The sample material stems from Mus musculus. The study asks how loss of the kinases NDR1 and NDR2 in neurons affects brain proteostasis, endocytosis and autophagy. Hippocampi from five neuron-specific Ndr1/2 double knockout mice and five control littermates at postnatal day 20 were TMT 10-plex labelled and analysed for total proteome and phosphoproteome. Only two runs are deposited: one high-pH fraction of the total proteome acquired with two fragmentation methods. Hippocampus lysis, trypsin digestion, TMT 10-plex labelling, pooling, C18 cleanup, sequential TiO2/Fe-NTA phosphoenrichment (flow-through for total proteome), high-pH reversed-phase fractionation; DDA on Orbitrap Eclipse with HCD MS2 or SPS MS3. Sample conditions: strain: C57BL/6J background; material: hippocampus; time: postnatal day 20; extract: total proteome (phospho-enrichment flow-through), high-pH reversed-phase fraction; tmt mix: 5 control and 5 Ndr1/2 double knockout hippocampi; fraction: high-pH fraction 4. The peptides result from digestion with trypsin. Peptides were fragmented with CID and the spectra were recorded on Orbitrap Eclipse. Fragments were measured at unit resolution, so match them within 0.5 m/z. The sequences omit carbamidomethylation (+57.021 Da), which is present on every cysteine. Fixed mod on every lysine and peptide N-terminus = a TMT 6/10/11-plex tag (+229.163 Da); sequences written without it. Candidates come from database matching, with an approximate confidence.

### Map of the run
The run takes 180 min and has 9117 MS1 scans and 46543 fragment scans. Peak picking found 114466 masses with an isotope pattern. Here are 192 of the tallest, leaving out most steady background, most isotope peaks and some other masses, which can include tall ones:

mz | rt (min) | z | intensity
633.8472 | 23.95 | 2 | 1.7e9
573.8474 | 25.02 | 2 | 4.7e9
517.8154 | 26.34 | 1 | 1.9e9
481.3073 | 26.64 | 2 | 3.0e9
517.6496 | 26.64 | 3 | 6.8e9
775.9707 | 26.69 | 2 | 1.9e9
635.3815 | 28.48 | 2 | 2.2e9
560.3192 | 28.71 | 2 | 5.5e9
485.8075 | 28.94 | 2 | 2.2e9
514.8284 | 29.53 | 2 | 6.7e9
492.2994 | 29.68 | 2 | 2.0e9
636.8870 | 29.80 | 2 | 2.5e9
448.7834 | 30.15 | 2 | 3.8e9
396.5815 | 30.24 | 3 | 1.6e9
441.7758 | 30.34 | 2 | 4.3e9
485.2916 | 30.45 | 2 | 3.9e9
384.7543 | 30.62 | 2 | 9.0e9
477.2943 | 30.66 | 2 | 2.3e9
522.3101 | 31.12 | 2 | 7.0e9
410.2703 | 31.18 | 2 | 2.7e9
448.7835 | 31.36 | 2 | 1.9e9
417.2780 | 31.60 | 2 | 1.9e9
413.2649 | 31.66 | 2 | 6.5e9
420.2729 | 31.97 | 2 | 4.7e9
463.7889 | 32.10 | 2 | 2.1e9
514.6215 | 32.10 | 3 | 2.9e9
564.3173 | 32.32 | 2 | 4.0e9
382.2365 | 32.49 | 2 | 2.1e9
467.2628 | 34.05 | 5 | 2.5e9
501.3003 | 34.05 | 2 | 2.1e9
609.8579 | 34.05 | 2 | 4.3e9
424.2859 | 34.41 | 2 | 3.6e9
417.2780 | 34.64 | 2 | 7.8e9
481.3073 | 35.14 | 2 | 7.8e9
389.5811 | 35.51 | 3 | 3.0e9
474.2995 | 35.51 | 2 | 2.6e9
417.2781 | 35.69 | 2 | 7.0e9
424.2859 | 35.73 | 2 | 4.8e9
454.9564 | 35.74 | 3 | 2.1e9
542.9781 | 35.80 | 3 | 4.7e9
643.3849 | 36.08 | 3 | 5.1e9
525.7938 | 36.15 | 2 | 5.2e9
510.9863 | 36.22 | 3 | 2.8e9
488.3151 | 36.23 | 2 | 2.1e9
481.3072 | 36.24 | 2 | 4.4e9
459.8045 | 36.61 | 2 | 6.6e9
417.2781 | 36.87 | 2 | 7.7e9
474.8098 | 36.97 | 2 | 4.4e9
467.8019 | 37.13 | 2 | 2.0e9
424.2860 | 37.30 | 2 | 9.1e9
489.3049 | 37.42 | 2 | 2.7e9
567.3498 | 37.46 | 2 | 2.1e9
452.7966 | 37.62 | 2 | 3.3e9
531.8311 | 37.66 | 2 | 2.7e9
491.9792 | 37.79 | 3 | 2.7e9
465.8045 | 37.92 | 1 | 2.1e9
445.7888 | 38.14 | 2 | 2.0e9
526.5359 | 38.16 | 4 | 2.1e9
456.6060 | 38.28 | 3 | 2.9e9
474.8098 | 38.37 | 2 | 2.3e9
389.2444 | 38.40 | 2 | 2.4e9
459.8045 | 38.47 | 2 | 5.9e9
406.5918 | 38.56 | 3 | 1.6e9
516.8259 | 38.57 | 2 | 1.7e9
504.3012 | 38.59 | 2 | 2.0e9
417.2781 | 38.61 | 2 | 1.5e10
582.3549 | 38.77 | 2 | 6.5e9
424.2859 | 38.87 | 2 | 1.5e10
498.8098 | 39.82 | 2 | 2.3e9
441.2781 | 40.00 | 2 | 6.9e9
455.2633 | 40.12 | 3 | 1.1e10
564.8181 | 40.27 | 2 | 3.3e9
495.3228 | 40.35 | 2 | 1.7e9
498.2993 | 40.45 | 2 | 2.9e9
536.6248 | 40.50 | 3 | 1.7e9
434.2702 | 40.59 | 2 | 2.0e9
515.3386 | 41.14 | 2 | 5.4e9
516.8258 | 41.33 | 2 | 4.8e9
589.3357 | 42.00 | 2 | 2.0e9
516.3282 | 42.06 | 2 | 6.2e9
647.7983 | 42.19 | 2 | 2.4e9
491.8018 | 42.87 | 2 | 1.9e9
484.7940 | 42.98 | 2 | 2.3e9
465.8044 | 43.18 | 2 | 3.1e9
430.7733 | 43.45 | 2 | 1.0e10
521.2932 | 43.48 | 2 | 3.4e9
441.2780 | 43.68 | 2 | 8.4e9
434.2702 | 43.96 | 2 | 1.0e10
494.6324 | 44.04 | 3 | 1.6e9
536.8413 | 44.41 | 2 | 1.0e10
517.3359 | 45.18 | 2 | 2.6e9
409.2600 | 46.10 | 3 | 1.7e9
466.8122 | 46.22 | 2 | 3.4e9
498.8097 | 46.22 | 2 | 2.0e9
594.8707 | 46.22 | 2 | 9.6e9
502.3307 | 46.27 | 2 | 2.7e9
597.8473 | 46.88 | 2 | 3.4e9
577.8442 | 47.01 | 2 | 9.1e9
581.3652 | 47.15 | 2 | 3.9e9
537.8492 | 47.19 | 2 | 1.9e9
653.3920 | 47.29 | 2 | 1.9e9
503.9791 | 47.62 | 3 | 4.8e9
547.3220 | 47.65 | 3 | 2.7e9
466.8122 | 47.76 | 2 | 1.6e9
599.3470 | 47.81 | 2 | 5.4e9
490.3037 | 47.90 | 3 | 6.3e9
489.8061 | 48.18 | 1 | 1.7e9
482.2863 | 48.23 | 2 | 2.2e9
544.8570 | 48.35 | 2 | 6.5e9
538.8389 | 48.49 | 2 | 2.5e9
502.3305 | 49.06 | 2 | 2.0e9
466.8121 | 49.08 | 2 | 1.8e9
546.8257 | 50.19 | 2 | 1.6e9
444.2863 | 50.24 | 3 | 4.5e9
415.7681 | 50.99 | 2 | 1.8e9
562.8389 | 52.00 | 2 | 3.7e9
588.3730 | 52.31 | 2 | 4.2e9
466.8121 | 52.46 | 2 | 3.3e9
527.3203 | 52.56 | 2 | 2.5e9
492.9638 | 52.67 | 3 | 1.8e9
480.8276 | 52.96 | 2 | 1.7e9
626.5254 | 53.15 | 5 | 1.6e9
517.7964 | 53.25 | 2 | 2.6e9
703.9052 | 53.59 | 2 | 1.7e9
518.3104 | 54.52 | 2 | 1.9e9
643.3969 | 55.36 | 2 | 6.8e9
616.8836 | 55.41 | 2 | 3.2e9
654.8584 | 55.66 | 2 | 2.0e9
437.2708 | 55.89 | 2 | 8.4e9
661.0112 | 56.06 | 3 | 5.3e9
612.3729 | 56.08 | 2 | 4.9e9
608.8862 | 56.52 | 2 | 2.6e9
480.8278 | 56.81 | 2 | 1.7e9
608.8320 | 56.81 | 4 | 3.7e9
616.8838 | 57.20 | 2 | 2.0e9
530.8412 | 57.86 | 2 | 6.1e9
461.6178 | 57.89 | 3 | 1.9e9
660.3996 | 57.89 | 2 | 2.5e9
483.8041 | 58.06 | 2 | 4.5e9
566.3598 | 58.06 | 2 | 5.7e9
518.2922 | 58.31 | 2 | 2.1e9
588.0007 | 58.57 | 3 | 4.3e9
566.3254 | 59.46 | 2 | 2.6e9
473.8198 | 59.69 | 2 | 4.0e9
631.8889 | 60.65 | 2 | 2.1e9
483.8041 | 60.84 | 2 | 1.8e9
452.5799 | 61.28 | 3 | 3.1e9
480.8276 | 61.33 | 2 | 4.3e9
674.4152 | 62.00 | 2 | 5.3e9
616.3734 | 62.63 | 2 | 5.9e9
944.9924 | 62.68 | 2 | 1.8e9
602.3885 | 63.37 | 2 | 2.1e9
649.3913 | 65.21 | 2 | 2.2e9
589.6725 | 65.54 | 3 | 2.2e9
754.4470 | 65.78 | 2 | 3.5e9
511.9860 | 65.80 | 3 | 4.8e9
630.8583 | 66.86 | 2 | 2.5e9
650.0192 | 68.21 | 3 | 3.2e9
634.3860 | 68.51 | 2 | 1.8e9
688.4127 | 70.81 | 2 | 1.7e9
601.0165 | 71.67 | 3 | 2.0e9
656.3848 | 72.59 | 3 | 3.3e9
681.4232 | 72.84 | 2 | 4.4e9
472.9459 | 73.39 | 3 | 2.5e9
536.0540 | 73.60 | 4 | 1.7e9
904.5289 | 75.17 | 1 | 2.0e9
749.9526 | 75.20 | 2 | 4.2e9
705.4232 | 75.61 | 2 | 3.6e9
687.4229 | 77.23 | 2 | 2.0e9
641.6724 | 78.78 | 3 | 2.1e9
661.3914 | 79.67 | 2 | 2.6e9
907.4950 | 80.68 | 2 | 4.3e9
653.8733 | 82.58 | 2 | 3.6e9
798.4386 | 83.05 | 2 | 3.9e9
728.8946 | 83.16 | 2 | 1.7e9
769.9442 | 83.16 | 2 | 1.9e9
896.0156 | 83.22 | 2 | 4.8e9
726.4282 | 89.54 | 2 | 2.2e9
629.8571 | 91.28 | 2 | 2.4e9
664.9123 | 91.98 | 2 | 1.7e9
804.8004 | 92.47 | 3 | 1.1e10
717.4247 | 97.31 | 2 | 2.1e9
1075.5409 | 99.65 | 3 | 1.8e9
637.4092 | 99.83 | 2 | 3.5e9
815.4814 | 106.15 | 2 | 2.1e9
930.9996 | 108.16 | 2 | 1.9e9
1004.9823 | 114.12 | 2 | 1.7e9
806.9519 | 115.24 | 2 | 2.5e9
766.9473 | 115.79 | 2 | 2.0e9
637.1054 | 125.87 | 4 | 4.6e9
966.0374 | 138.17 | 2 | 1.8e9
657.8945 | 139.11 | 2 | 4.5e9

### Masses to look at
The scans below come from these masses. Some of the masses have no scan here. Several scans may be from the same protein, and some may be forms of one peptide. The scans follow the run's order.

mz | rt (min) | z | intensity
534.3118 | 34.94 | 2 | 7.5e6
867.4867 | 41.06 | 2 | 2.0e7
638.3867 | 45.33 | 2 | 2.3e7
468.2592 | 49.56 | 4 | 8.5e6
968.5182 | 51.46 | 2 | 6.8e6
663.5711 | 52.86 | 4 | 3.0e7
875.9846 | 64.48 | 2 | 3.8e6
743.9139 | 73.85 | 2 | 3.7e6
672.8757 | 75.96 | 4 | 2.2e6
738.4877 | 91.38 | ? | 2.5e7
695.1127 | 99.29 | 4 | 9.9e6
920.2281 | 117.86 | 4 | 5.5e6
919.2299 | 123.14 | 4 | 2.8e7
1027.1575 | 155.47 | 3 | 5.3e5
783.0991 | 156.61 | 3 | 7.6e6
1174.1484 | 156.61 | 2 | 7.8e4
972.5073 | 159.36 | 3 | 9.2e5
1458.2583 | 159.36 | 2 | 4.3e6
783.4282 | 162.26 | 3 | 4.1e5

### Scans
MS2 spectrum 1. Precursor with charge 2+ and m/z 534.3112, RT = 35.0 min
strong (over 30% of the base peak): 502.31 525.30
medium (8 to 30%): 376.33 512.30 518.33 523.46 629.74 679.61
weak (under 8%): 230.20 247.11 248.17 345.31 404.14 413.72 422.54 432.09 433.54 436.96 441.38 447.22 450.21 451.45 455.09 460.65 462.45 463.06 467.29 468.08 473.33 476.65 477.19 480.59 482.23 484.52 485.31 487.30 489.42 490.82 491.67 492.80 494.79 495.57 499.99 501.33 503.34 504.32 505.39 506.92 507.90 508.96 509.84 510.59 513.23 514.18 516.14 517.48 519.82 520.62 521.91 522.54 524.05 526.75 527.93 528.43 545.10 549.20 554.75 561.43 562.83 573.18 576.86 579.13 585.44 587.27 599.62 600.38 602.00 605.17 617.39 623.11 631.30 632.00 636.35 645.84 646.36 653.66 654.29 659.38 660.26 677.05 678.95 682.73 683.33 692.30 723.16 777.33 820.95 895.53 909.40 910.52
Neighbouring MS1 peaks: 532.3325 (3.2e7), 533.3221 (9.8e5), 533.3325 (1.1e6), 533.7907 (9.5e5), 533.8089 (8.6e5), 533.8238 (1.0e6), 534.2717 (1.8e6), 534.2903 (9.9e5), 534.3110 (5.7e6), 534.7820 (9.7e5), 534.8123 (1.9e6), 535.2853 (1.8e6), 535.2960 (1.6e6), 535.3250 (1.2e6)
Possible peptides:
- GAEVHAVR 55%
From: Centlein (Cntln, A2AM05), if the peptide is right
Ion assignments:
525.30,precursor-H2O 2+

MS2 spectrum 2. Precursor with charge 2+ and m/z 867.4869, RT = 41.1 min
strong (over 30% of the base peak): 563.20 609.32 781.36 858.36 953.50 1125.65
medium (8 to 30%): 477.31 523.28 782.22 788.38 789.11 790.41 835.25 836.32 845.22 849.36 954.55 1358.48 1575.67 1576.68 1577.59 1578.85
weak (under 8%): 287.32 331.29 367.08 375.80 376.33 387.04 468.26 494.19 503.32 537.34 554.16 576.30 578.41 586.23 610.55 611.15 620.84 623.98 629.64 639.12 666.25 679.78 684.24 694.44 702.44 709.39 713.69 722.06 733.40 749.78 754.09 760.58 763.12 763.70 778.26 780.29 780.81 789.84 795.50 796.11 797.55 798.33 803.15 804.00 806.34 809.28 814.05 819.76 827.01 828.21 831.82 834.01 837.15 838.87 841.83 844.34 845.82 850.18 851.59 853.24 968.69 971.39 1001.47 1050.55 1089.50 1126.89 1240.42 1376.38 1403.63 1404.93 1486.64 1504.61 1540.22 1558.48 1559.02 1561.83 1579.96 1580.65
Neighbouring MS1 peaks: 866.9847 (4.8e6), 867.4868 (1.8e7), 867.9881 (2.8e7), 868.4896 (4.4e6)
Possible peptides:
- TYDGDGYKK 99%
From: Diphosphoinositol polyphosphate phosphohydrolase 1 (Nudt3, Q9JI46)
Ion assignments:
376.33,y1
733.40,y2
953.50,y4
477.31,y4 2+
1125.65,y6
563.20,y6 2+
620.84,y7 2+
1403.63,y8
702.44,y8 2+
331.29,b1
494.19,b2
609.32,b3
666.25,b4
781.36,b5
1358.48,b8
1050.55,y5-H2O
858.36,precursor-H2O 2+
782.22,b5 isotope
954.55,y4 isotope

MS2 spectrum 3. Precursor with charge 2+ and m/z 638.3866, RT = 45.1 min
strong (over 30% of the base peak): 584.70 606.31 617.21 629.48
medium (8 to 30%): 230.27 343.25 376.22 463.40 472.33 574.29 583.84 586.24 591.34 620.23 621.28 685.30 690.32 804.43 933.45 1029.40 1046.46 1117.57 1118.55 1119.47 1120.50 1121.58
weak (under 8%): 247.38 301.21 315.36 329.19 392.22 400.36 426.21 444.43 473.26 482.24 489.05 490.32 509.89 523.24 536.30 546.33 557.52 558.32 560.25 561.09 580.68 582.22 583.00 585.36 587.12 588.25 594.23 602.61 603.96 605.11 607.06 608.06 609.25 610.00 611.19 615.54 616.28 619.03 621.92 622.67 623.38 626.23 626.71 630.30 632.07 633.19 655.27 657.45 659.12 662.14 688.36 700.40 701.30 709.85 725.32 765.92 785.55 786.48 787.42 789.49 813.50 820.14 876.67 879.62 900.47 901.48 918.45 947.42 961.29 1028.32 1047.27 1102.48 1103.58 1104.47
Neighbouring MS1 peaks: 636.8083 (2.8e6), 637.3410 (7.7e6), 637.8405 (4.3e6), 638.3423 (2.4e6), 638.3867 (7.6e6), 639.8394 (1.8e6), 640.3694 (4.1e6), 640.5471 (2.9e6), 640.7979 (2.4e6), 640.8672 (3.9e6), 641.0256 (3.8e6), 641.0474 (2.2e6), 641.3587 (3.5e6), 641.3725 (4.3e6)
Possible peptides:
- IENVQSK 99%
From: FRY like transcription coactivator (Fryl, F8VQ05)
Ion assignments:
376.22,y1
463.40,y2
591.34,y3
690.32,y4
804.43,y5
933.45,y6
343.25,b1
472.33,b2
586.24,b3
685.30,b4
813.50,b5
900.47,b6
574.29,y3-NH3
786.48,y5-H2O
787.42,y5-NH3
629.48,precursor-H2O 2+
473.26,b2 isotope
587.12,b3 isotope
901.48,b6 isotope

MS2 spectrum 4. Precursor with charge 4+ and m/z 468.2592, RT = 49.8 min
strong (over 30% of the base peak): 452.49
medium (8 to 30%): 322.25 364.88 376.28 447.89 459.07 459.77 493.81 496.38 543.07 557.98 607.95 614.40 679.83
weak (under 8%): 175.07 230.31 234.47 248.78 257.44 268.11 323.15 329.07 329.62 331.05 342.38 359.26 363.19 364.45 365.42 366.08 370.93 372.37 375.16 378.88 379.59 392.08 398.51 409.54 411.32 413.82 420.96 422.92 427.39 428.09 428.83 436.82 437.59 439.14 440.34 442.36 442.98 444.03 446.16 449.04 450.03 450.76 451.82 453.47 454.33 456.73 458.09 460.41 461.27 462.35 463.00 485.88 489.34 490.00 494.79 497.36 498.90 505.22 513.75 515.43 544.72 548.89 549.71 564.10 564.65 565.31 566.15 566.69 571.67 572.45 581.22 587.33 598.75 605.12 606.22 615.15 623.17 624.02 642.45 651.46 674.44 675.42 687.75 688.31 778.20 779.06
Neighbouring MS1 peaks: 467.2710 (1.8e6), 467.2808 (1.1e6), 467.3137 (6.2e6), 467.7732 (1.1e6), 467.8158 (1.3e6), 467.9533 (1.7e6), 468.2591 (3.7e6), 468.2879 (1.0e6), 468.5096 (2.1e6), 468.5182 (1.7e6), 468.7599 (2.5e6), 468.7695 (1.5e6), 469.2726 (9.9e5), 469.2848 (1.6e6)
Possible peptides:
- EHM[+15.9949]IQNEVSILRR 99%
From: Serine/threonine-protein kinase DCLK1 (Dclk1, Q9JLM8)
Ion assignments:
493.81,y8 2+
557.98,y9 2+
459.07,y11 3+
359.26,b1
496.38,b2
322.25,b3 2+
497.36,b2 isotope

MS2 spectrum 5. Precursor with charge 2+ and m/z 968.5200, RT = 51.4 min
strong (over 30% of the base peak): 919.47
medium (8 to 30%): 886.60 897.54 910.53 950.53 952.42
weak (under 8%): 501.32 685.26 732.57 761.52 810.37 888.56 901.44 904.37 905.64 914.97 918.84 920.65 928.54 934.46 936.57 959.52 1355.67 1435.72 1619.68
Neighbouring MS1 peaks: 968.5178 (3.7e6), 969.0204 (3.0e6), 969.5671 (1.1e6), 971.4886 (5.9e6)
Possible peptides:
- SPSPSPTS[+79.9663]PGSLRK 70%
From: Serine/threonine-protein kinase DCLK1 (Dclk1, Q9JLM8), if the peptide is right
Ion assignments:
732.57,y4
886.60,y6
810.37,y13 2+
501.32,b3
761.52,y13-H3PO4 2+
952.42,b8-H3PO4
919.47,precursor-H3PO4 2+

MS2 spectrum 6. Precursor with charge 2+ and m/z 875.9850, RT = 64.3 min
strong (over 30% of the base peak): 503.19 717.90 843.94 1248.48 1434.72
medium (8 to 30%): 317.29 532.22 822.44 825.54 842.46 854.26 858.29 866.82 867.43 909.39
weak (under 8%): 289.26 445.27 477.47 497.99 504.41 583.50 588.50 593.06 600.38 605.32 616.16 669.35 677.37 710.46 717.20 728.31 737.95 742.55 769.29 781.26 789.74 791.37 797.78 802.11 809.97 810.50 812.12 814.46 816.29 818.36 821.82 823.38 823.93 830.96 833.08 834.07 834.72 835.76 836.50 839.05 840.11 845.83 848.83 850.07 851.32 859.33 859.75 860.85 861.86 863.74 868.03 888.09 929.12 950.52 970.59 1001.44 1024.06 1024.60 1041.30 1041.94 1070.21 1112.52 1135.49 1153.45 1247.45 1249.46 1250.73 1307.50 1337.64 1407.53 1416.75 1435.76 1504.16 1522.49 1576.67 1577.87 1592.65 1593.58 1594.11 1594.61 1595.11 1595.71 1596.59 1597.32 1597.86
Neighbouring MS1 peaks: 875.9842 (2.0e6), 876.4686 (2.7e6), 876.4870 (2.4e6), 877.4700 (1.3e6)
Possible peptides:
- SPPQAAQPELSLQR 99%
From: Receptor-type tyrosine-protein phosphatase-like N (Ptprn, Q60673)
Ion assignments:
503.19,y4
616.16,y5
842.46,y7
970.59,y8
1112.52,y10
1337.64,y12
1434.72,y13
717.90,y13 2+
317.29,b1
781.26,b6
909.39,b7
1135.49,b9
1248.48,b10
1576.67,b13
728.31,y6-NH3
825.54,y7-NH3
1416.75,y13-H2O
289.26,a1
866.82,precursor-H2O 2+
1249.46,b10 isotope
1435.76,y13 isotope

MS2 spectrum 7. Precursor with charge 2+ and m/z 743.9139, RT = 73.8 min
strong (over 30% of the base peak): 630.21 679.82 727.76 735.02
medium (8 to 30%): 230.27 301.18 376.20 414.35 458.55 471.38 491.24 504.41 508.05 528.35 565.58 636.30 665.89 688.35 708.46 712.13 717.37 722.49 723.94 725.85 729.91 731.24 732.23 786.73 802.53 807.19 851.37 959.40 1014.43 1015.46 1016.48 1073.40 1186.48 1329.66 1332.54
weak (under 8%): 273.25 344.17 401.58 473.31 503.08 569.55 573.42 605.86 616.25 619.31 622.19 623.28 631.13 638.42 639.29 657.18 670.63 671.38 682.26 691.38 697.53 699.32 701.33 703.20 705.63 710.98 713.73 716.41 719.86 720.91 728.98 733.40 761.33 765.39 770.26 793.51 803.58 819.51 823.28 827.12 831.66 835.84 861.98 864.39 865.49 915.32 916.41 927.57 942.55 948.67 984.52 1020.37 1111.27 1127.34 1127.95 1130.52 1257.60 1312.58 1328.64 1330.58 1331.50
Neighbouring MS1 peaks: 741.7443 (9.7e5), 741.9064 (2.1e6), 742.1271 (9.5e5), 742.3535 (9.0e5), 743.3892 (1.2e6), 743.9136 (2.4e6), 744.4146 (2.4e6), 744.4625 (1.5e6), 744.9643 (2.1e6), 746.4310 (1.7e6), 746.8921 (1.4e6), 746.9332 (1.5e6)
Possible peptides:
- ALGGPPEYLGQR 99%
From: Probable G-protein coupled receptor 162 (Gpr162, Q3UN16)
Ion assignments:
473.31,y4
636.30,y5
765.39,y6
959.40,y8
1073.40,y10
1186.48,y11
301.18,b1
722.49,b6
851.37,b7
1014.43,b8
1312.58,b11
619.31,y5-NH3
471.38,y8-H2O 2+ or b3
528.35,b4 or y10-H2O 2+
735.02,precursor-H2O 2+

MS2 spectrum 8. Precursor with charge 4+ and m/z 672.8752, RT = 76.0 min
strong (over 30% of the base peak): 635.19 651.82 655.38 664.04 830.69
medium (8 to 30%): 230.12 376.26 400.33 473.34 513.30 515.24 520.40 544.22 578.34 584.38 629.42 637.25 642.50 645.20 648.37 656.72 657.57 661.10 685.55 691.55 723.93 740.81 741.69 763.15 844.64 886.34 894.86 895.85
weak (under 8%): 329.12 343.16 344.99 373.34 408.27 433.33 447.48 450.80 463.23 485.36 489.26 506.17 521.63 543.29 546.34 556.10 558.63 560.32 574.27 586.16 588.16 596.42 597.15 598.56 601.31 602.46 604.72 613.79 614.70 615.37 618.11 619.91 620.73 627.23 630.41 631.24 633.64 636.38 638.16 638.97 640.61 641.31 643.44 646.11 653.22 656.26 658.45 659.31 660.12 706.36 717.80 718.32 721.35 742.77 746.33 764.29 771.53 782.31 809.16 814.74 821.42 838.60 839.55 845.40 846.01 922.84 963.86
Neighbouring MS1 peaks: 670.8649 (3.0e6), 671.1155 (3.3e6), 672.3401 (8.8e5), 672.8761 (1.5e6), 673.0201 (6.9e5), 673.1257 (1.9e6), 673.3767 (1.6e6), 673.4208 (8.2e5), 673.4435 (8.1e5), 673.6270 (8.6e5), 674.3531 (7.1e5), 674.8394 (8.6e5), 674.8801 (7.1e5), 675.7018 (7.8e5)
Possible peptides: none found

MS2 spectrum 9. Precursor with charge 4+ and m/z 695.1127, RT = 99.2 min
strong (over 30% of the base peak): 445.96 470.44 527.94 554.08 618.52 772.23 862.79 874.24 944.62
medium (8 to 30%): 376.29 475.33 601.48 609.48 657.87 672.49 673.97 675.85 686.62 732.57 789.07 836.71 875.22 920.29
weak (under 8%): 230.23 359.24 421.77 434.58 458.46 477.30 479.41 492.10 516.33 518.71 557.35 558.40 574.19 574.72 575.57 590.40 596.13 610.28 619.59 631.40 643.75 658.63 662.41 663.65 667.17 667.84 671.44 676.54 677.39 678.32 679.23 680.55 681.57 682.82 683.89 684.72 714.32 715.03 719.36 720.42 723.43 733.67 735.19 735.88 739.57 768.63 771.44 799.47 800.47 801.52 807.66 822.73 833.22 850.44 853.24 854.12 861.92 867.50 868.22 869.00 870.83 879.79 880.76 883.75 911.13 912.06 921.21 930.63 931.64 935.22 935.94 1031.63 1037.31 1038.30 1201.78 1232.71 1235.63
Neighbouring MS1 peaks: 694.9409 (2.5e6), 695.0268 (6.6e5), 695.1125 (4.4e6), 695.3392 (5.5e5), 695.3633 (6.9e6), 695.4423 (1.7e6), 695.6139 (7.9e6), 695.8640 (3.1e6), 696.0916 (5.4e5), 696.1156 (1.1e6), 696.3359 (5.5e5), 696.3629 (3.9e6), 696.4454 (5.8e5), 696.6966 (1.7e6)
Possible peptides:
- FRYQDDFLLDESECRVVK 99%
From: Serine/threonine-protein kinase DCLK1 (Dclk1, Q9JLM8)
Ion assignments:
376.29,y1
475.33,y2
445.96,y5 2+
554.08,y7 2+
1235.63,y8
618.52,y8 2+
675.85,y9 2+
732.57,y10 2+
789.07,y11 2+
862.79,y12 2+
920.29,y13 2+
470.44,b5 2+
527.94,b6 2+
601.48,b7 2+
657.87,b8 2+
772.23,b10 2+
836.71,b11 2+
944.62,b13 2+

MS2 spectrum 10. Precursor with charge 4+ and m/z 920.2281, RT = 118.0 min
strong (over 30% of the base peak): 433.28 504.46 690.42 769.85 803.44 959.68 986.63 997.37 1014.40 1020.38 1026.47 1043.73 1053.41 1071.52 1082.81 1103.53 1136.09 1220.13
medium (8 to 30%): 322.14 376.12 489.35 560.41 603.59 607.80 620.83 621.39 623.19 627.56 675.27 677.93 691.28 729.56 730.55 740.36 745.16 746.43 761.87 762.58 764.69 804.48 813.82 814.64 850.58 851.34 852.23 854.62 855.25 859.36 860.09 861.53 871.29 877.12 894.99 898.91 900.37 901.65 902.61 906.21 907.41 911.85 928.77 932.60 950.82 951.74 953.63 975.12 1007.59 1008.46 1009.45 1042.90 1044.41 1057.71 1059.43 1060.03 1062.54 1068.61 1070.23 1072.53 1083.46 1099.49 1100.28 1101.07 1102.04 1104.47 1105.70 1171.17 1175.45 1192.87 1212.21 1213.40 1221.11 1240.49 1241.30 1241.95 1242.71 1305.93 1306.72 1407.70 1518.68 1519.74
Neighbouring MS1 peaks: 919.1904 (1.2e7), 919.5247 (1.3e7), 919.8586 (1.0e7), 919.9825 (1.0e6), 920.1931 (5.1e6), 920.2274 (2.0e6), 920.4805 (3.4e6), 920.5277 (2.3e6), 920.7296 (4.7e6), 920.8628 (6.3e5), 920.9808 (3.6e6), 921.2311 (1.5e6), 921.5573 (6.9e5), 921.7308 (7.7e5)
Possible peptides:
- FSAVQVLEHPW[+3.9949]VNDDGLPENEHQLSVAGK 90%
From: Serine/threonine-protein kinase DCLK1 (Dclk1, Q9JLM8)
Ion assignments:
376.12,y1
433.28,y2
504.46,y3
690.42,y5
803.44,y6
1068.61,y8
854.62,y14 2+
1026.47,y17 2+
1171.17,y19 2+
762.58,b5
861.53,b6
1103.53,b8
620.83,b9 2+
764.69,b11 2+
928.77,b14 2+
1014.40,b16 2+
1071.52,b17 2+
1241.30,b20 2+
1305.93,b21 2+
1082.81,b27 3+
691.28,y5 isotope
804.48,y6 isotope
1104.47,b8 isotope

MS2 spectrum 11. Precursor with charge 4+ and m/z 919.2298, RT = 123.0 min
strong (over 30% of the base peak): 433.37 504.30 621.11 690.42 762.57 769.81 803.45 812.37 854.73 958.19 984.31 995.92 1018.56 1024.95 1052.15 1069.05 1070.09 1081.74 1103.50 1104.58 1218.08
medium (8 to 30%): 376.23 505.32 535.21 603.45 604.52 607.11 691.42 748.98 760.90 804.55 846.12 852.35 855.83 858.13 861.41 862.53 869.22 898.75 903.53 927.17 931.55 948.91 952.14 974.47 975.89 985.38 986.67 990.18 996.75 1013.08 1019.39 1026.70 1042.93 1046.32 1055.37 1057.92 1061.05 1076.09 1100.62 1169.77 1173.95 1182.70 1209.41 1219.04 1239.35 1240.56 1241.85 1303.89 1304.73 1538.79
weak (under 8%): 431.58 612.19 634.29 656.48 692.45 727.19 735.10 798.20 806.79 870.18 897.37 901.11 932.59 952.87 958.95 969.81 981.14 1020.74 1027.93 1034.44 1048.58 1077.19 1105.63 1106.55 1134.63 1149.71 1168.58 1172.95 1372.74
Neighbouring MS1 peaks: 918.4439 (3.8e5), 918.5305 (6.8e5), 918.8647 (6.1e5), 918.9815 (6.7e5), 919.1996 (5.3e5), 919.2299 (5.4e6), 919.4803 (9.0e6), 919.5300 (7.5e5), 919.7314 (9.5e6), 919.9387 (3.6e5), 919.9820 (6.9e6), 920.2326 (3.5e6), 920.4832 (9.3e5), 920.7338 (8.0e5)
Relative to scan 10, this peptide measures about 3.99 Da lighter. The peaks in common include that scan's b9 2+, y1, y2, y3, y5, y6, y14 2+ and y17 2+. Moved by the same mass, divided by the ion's charge: that scan's b17 2+ to 1069.05, b20 2+ to 1239.35, b21 2+ to 1303.89.
Possible peptides:
- FSAVQVLEHPWVNDDGLPENEHQLSVAGK 99%
From: Serine/threonine-protein kinase DCLK1 (Dclk1, Q9JLM8)
Ion assignments:
376.23,y1
433.37,y2
504.30,y3
603.45,y4
690.42,y5
803.45,y6
931.55,y7
656.48,y10 2+
854.73,y14 2+
969.81,y16 2+
1026.70,y17 2+
1076.09,y18 2+
1218.08,y20 2+
858.13,y21 3+
535.21,b3
634.29,b4
861.41,b6
974.47,b7
1103.50,b8
1240.56,b9
621.11,b9 2+
869.22,b13 2+
984.31,b15 2+
1069.05,b17 2+
1239.35,b20 2+
1303.89,b21 2+
958.19,b23 3+
995.92,b24 3+
762.57,b11 2+ or b5
812.37,y20 3+ or b12 2+
505.32,y3 isotope
604.52,y4 isotope
691.42,y5 isotope
804.55,y6 isotope
862.53,b6 isotope
932.59,y7 isotope
1104.58,b8 isotope

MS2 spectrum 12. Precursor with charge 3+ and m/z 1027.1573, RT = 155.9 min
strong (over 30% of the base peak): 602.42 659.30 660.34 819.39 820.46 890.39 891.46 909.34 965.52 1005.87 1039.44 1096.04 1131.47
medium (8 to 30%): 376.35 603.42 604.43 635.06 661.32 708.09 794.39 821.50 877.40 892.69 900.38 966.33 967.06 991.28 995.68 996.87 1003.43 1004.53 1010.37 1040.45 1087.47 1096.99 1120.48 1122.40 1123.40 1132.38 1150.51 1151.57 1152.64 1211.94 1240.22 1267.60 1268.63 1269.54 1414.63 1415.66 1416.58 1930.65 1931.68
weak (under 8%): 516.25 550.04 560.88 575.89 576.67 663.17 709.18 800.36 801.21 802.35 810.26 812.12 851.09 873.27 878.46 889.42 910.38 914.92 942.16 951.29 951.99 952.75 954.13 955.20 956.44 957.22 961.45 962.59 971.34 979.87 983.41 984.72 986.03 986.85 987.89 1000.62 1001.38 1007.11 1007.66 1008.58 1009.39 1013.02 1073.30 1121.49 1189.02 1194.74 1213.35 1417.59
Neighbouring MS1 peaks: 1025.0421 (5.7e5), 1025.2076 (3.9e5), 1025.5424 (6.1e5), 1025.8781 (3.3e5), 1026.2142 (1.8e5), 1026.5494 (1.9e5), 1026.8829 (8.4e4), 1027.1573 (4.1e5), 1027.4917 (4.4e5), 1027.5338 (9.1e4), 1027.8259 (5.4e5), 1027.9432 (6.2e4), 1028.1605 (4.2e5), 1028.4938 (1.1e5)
Possible peptides:
- QVM[+15.9949]CLQDFFGDDDIFIACGPEK 99%
From: Serine/threonine-protein kinase DCLK1 (Dclk1, Q9JLM8)
Ion assignments:
376.35,y1
602.42,y3
659.30,y4
819.39,y5
890.39,y6
1003.43,y7
1150.51,y8
575.89,y8 2+
877.40,b5
1120.48,b7
1267.60,b8
1414.63,b9
909.34,b13 2+
965.52,b14 2+
1039.44,b15 2+
1131.47,b17 2+
802.35,y5-NH3
956.44,b14-H2O 2+
603.42,y3 isotope
660.34,y4 isotope
820.46,y5 isotope
878.46,b5 isotope
891.46,y6 isotope
1004.53,y7 isotope
1121.49,b7 isotope
1268.63,b8 isotope

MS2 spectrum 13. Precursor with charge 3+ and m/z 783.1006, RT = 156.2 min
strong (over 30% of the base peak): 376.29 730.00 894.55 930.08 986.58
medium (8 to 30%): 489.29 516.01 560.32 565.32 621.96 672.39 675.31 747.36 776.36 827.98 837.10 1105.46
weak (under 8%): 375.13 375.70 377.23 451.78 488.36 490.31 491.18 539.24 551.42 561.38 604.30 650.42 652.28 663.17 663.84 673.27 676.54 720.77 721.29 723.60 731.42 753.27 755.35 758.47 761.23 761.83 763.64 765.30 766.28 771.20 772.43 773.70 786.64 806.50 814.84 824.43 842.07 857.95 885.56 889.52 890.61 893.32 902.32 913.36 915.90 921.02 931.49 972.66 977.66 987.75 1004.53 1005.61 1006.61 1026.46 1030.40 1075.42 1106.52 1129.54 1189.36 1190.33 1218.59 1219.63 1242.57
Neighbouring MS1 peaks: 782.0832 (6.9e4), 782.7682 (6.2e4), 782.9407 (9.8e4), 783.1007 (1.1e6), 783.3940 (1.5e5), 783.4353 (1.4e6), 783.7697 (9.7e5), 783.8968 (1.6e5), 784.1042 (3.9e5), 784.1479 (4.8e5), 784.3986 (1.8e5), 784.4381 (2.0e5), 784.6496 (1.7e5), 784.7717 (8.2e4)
Possible peptides:
- TAHSFEQVLTDITDAIK 99%
From: Serine/threonine-protein kinase DCLK1 (Dclk1, Q9JLM8)
Ion assignments:
376.29,y1
489.29,y2
560.32,y3
675.31,y4
776.36,y5
889.52,y6
1004.53,y7
1105.46,y8
1218.59,y9
723.60,y11 2+
539.24,b3
516.01,b7 2+
1129.54,b8
565.32,b8 2+
621.96,b9 2+
672.39,b10 2+
730.00,b11 2+
837.10,b13 2+
894.55,b14 2+
930.08,b15 2+
986.58,b16 2+
758.47,y5-H2O
720.77,b11-H2O 2+
827.98,b13-H2O 2+
921.02,b15-H2O 2+
377.23,y1 isotope
490.31,y2 isotope
561.38,y3 isotope
890.61,y6 isotope
1005.61,y7 isotope
1106.52,y8 isotope
1219.63,y9 isotope

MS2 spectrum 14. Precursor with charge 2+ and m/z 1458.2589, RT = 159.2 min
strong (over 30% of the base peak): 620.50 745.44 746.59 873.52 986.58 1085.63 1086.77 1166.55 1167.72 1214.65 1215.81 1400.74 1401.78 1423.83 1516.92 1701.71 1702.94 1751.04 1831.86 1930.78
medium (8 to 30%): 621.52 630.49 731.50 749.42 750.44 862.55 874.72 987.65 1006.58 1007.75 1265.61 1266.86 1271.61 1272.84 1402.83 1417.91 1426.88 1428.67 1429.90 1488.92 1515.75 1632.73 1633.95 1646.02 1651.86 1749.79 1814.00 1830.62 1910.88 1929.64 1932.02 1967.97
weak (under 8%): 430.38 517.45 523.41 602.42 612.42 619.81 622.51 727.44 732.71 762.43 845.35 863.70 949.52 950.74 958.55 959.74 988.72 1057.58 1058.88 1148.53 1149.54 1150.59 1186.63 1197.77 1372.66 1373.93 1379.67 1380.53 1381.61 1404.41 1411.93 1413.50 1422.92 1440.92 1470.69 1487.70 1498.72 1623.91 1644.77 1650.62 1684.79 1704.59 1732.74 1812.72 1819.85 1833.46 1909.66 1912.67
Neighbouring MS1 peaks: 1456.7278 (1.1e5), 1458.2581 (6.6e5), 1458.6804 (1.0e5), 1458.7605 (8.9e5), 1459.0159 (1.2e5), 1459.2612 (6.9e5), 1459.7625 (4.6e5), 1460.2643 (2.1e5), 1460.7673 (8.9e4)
Possible peptides:
- ISSLDQLVEGESYVCGSIEPFK 99%
From: Serine/threonine-protein kinase DCLK1 (Dclk1, Q9JLM8)
Ion assignments:
523.41,y2
620.50,y3
749.42,y4
862.55,y5
949.52,y6
1006.58,y7
1166.55,y8
1265.61,y9
1428.67,y10
1515.75,y11
1644.77,y12
1701.71,y13
430.38,b2
517.45,b3
630.49,b4
745.44,b5
873.52,b6
986.58,b7
1085.63,b8
1214.65,b9
1271.61,b10
1400.74,b11
1487.70,b12
1749.79,b14
731.50,y4-H2O
1148.53,y8-H2O
1149.54,y8-NH3
1498.72,y11-NH3
1684.79,y13-NH3
612.42,b4-H2O
727.44,b5-H2O
1197.77,b9-NH3
1470.69,b12-NH3
1632.73,b13-H2O
958.55,a7
1057.58,a8
1186.63,a9
1372.66,a11
621.52,y3 isotope
746.59,b5 isotope
750.44,y4 isotope
863.70,y5 isotope
874.72,b6 isotope
987.65,b7 isotope
1007.75,y7 isotope
1086.77,b8 isotope
1150.59,y8-NH3 isotope
1401.78,b11 isotope

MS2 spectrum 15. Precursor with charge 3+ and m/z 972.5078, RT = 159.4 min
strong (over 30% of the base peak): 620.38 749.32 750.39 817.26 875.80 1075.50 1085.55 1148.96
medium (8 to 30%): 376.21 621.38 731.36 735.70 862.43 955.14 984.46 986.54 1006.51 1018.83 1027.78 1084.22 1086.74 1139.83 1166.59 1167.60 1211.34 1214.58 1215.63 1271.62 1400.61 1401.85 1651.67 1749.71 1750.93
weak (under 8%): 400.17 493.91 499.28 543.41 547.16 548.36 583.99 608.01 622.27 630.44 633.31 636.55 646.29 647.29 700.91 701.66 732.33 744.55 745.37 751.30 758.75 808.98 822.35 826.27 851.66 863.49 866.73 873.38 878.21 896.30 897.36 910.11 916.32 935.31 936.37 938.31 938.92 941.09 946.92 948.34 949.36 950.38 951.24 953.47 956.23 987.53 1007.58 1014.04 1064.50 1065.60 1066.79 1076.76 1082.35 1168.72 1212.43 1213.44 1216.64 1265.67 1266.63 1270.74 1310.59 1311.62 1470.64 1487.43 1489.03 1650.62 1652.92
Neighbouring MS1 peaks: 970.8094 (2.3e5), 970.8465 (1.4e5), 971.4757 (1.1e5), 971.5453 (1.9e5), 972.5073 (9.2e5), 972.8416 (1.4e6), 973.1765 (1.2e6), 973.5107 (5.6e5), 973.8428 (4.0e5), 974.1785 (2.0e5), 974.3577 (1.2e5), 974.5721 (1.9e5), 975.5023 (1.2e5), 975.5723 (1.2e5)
The same neutral mass as scan 14, at another charge and at about the same time. Shared peaks include that scan's b11, b14, y3, y4, y5, y7, y8 and y9.
Possible peptides:
- ISSLDQLVEGESYVCGSIEPFK 99%
From: Serine/threonine-protein kinase DCLK1 (Dclk1, Q9JLM8)
Ion assignments:
376.21,y1
620.38,y3
749.32,y4
862.43,y5
1006.51,y7
1166.59,y8
1265.67,y9
633.31,y9 2+
630.44,b4
745.37,b5
873.38,b6
986.54,b7
1085.55,b8
1214.58,b9
1271.62,b10
1400.61,b11
700.91,b11 2+
1749.71,b14
875.80,b14 2+
984.46,b16 2+
1027.78,b17 2+
1084.22,b18 2+
1148.96,b19 2+
1270.74,b21 2+
731.36,y4-H2O
499.28,b3-H2O
1470.64,b12-NH3
1075.50,b18-H2O 2+
621.38,y3 isotope
750.39,y4 isotope
863.49,y5 isotope
987.53,b7 isotope
1007.58,y7 isotope
1086.74,b8 isotope
1167.60,y8 isotope
1215.63,b9 isotope
1266.63,y9 isotope

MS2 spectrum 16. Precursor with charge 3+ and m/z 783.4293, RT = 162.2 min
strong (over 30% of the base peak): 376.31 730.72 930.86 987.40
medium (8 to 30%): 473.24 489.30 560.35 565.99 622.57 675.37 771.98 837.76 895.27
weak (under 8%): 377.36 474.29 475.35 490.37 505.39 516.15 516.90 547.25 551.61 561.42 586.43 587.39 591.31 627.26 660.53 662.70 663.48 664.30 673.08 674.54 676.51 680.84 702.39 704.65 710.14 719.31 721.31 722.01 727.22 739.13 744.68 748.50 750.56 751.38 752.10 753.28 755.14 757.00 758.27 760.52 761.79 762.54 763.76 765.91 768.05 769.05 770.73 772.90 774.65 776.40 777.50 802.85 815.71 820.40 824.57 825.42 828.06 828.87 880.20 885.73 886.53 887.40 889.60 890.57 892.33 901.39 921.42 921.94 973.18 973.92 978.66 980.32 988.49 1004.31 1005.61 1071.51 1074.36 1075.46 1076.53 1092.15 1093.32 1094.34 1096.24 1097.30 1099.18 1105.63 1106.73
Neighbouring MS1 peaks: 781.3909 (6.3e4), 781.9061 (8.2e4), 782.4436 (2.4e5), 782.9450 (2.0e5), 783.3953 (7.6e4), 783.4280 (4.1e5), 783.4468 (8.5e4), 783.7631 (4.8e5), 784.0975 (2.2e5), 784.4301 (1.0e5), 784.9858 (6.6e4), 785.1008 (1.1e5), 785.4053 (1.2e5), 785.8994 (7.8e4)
Against scan 13, this peptide measures about 0.99 Da heavier. Shared peaks include scan 13's y1, y2, y3, y4, y5, y6 and y8.
Possible peptides:
- TAHSFEQ[+0.9840]VLTDITDAIK 55%
From: Serine/threonine-protein kinase DCLK1 (Dclk1, Q9JLM8), if the peptide is right
Ion assignments:
376.31,y1
489.30,y2
560.35,y3
675.37,y4
776.40,y5
889.60,y6
1105.63,y8
565.99,b8 2+
622.57,b9 2+
730.72,b11 2+
837.76,b13 2+
895.27,b14 2+
930.86,b15 2+
987.40,b16 2+
377.36,y1 isotope
490.37,y2 isotope
561.42,y3 isotope
676.51,y4 isotope
777.50,y5 isotope
890.57,y6 isotope
1106.73,y8 isotope

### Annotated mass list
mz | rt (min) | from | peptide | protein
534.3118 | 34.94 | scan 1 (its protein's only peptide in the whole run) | GAEVHAVR (uncertain) | Cntln, if the peptide is right (rests on one peptide)
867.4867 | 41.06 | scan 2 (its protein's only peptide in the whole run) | TYDGDGYKK | Nudt3 (rests on one peptide)
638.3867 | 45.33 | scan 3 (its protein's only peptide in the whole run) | IENVQSK | Fryl (rests on one peptide)
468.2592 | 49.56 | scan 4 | EHM[+15.9949]IQNEVSILRR | Dclk1
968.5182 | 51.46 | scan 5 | SPSPSPTS[+79.9663]PGSLRK (uncertain) | Dclk1, if the peptide is right
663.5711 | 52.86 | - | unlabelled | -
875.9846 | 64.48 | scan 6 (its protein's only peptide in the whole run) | SPPQAAQPELSLQR | Ptprn (rests on one peptide)
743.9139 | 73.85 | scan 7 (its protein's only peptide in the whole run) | ALGGPPEYLGQR | Gpr162 (rests on one peptide)
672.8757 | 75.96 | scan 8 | unlabelled | -
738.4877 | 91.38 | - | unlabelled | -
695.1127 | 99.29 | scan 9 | FRYQDDFLLDESECRVVK | Dclk1
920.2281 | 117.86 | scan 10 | FSAVQVLEHPW[+3.9949]VNDDGLPENEHQLSVAGK | Dclk1
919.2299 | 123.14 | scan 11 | FSAVQVLEHPWVNDDGLPENEHQLSVAGK | Dclk1
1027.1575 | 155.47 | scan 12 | QVM[+15.9949]CLQDFFGDDDIFIACGPEK | Dclk1
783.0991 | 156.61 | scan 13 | TAHSFEQVLTDITDAIK | Dclk1
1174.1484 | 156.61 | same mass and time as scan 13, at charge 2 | TAHSFEQVLTDITDAIK | Dclk1
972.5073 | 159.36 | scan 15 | ISSLDQLVEGESYVCGSIEPFK | Dclk1
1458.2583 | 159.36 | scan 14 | ISSLDQLVEGESYVCGSIEPFK | Dclk1
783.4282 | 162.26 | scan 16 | TAHSFEQ[+0.9840]VLTDITDAIK (uncertain) | Dclk1, if the peptide is right

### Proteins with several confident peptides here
- Scans 4, 9, 10, 11, 12, 13, 14 and 15: 6 peptides of Serine/threonine-protein kinase DCLK1 (Dclk1, Q9JLM8). These scans cover residues 117-138, 209-225, 241-280, 446-458 and 652-680 of its 756 residues. Scans 5 and 16 may belong here too.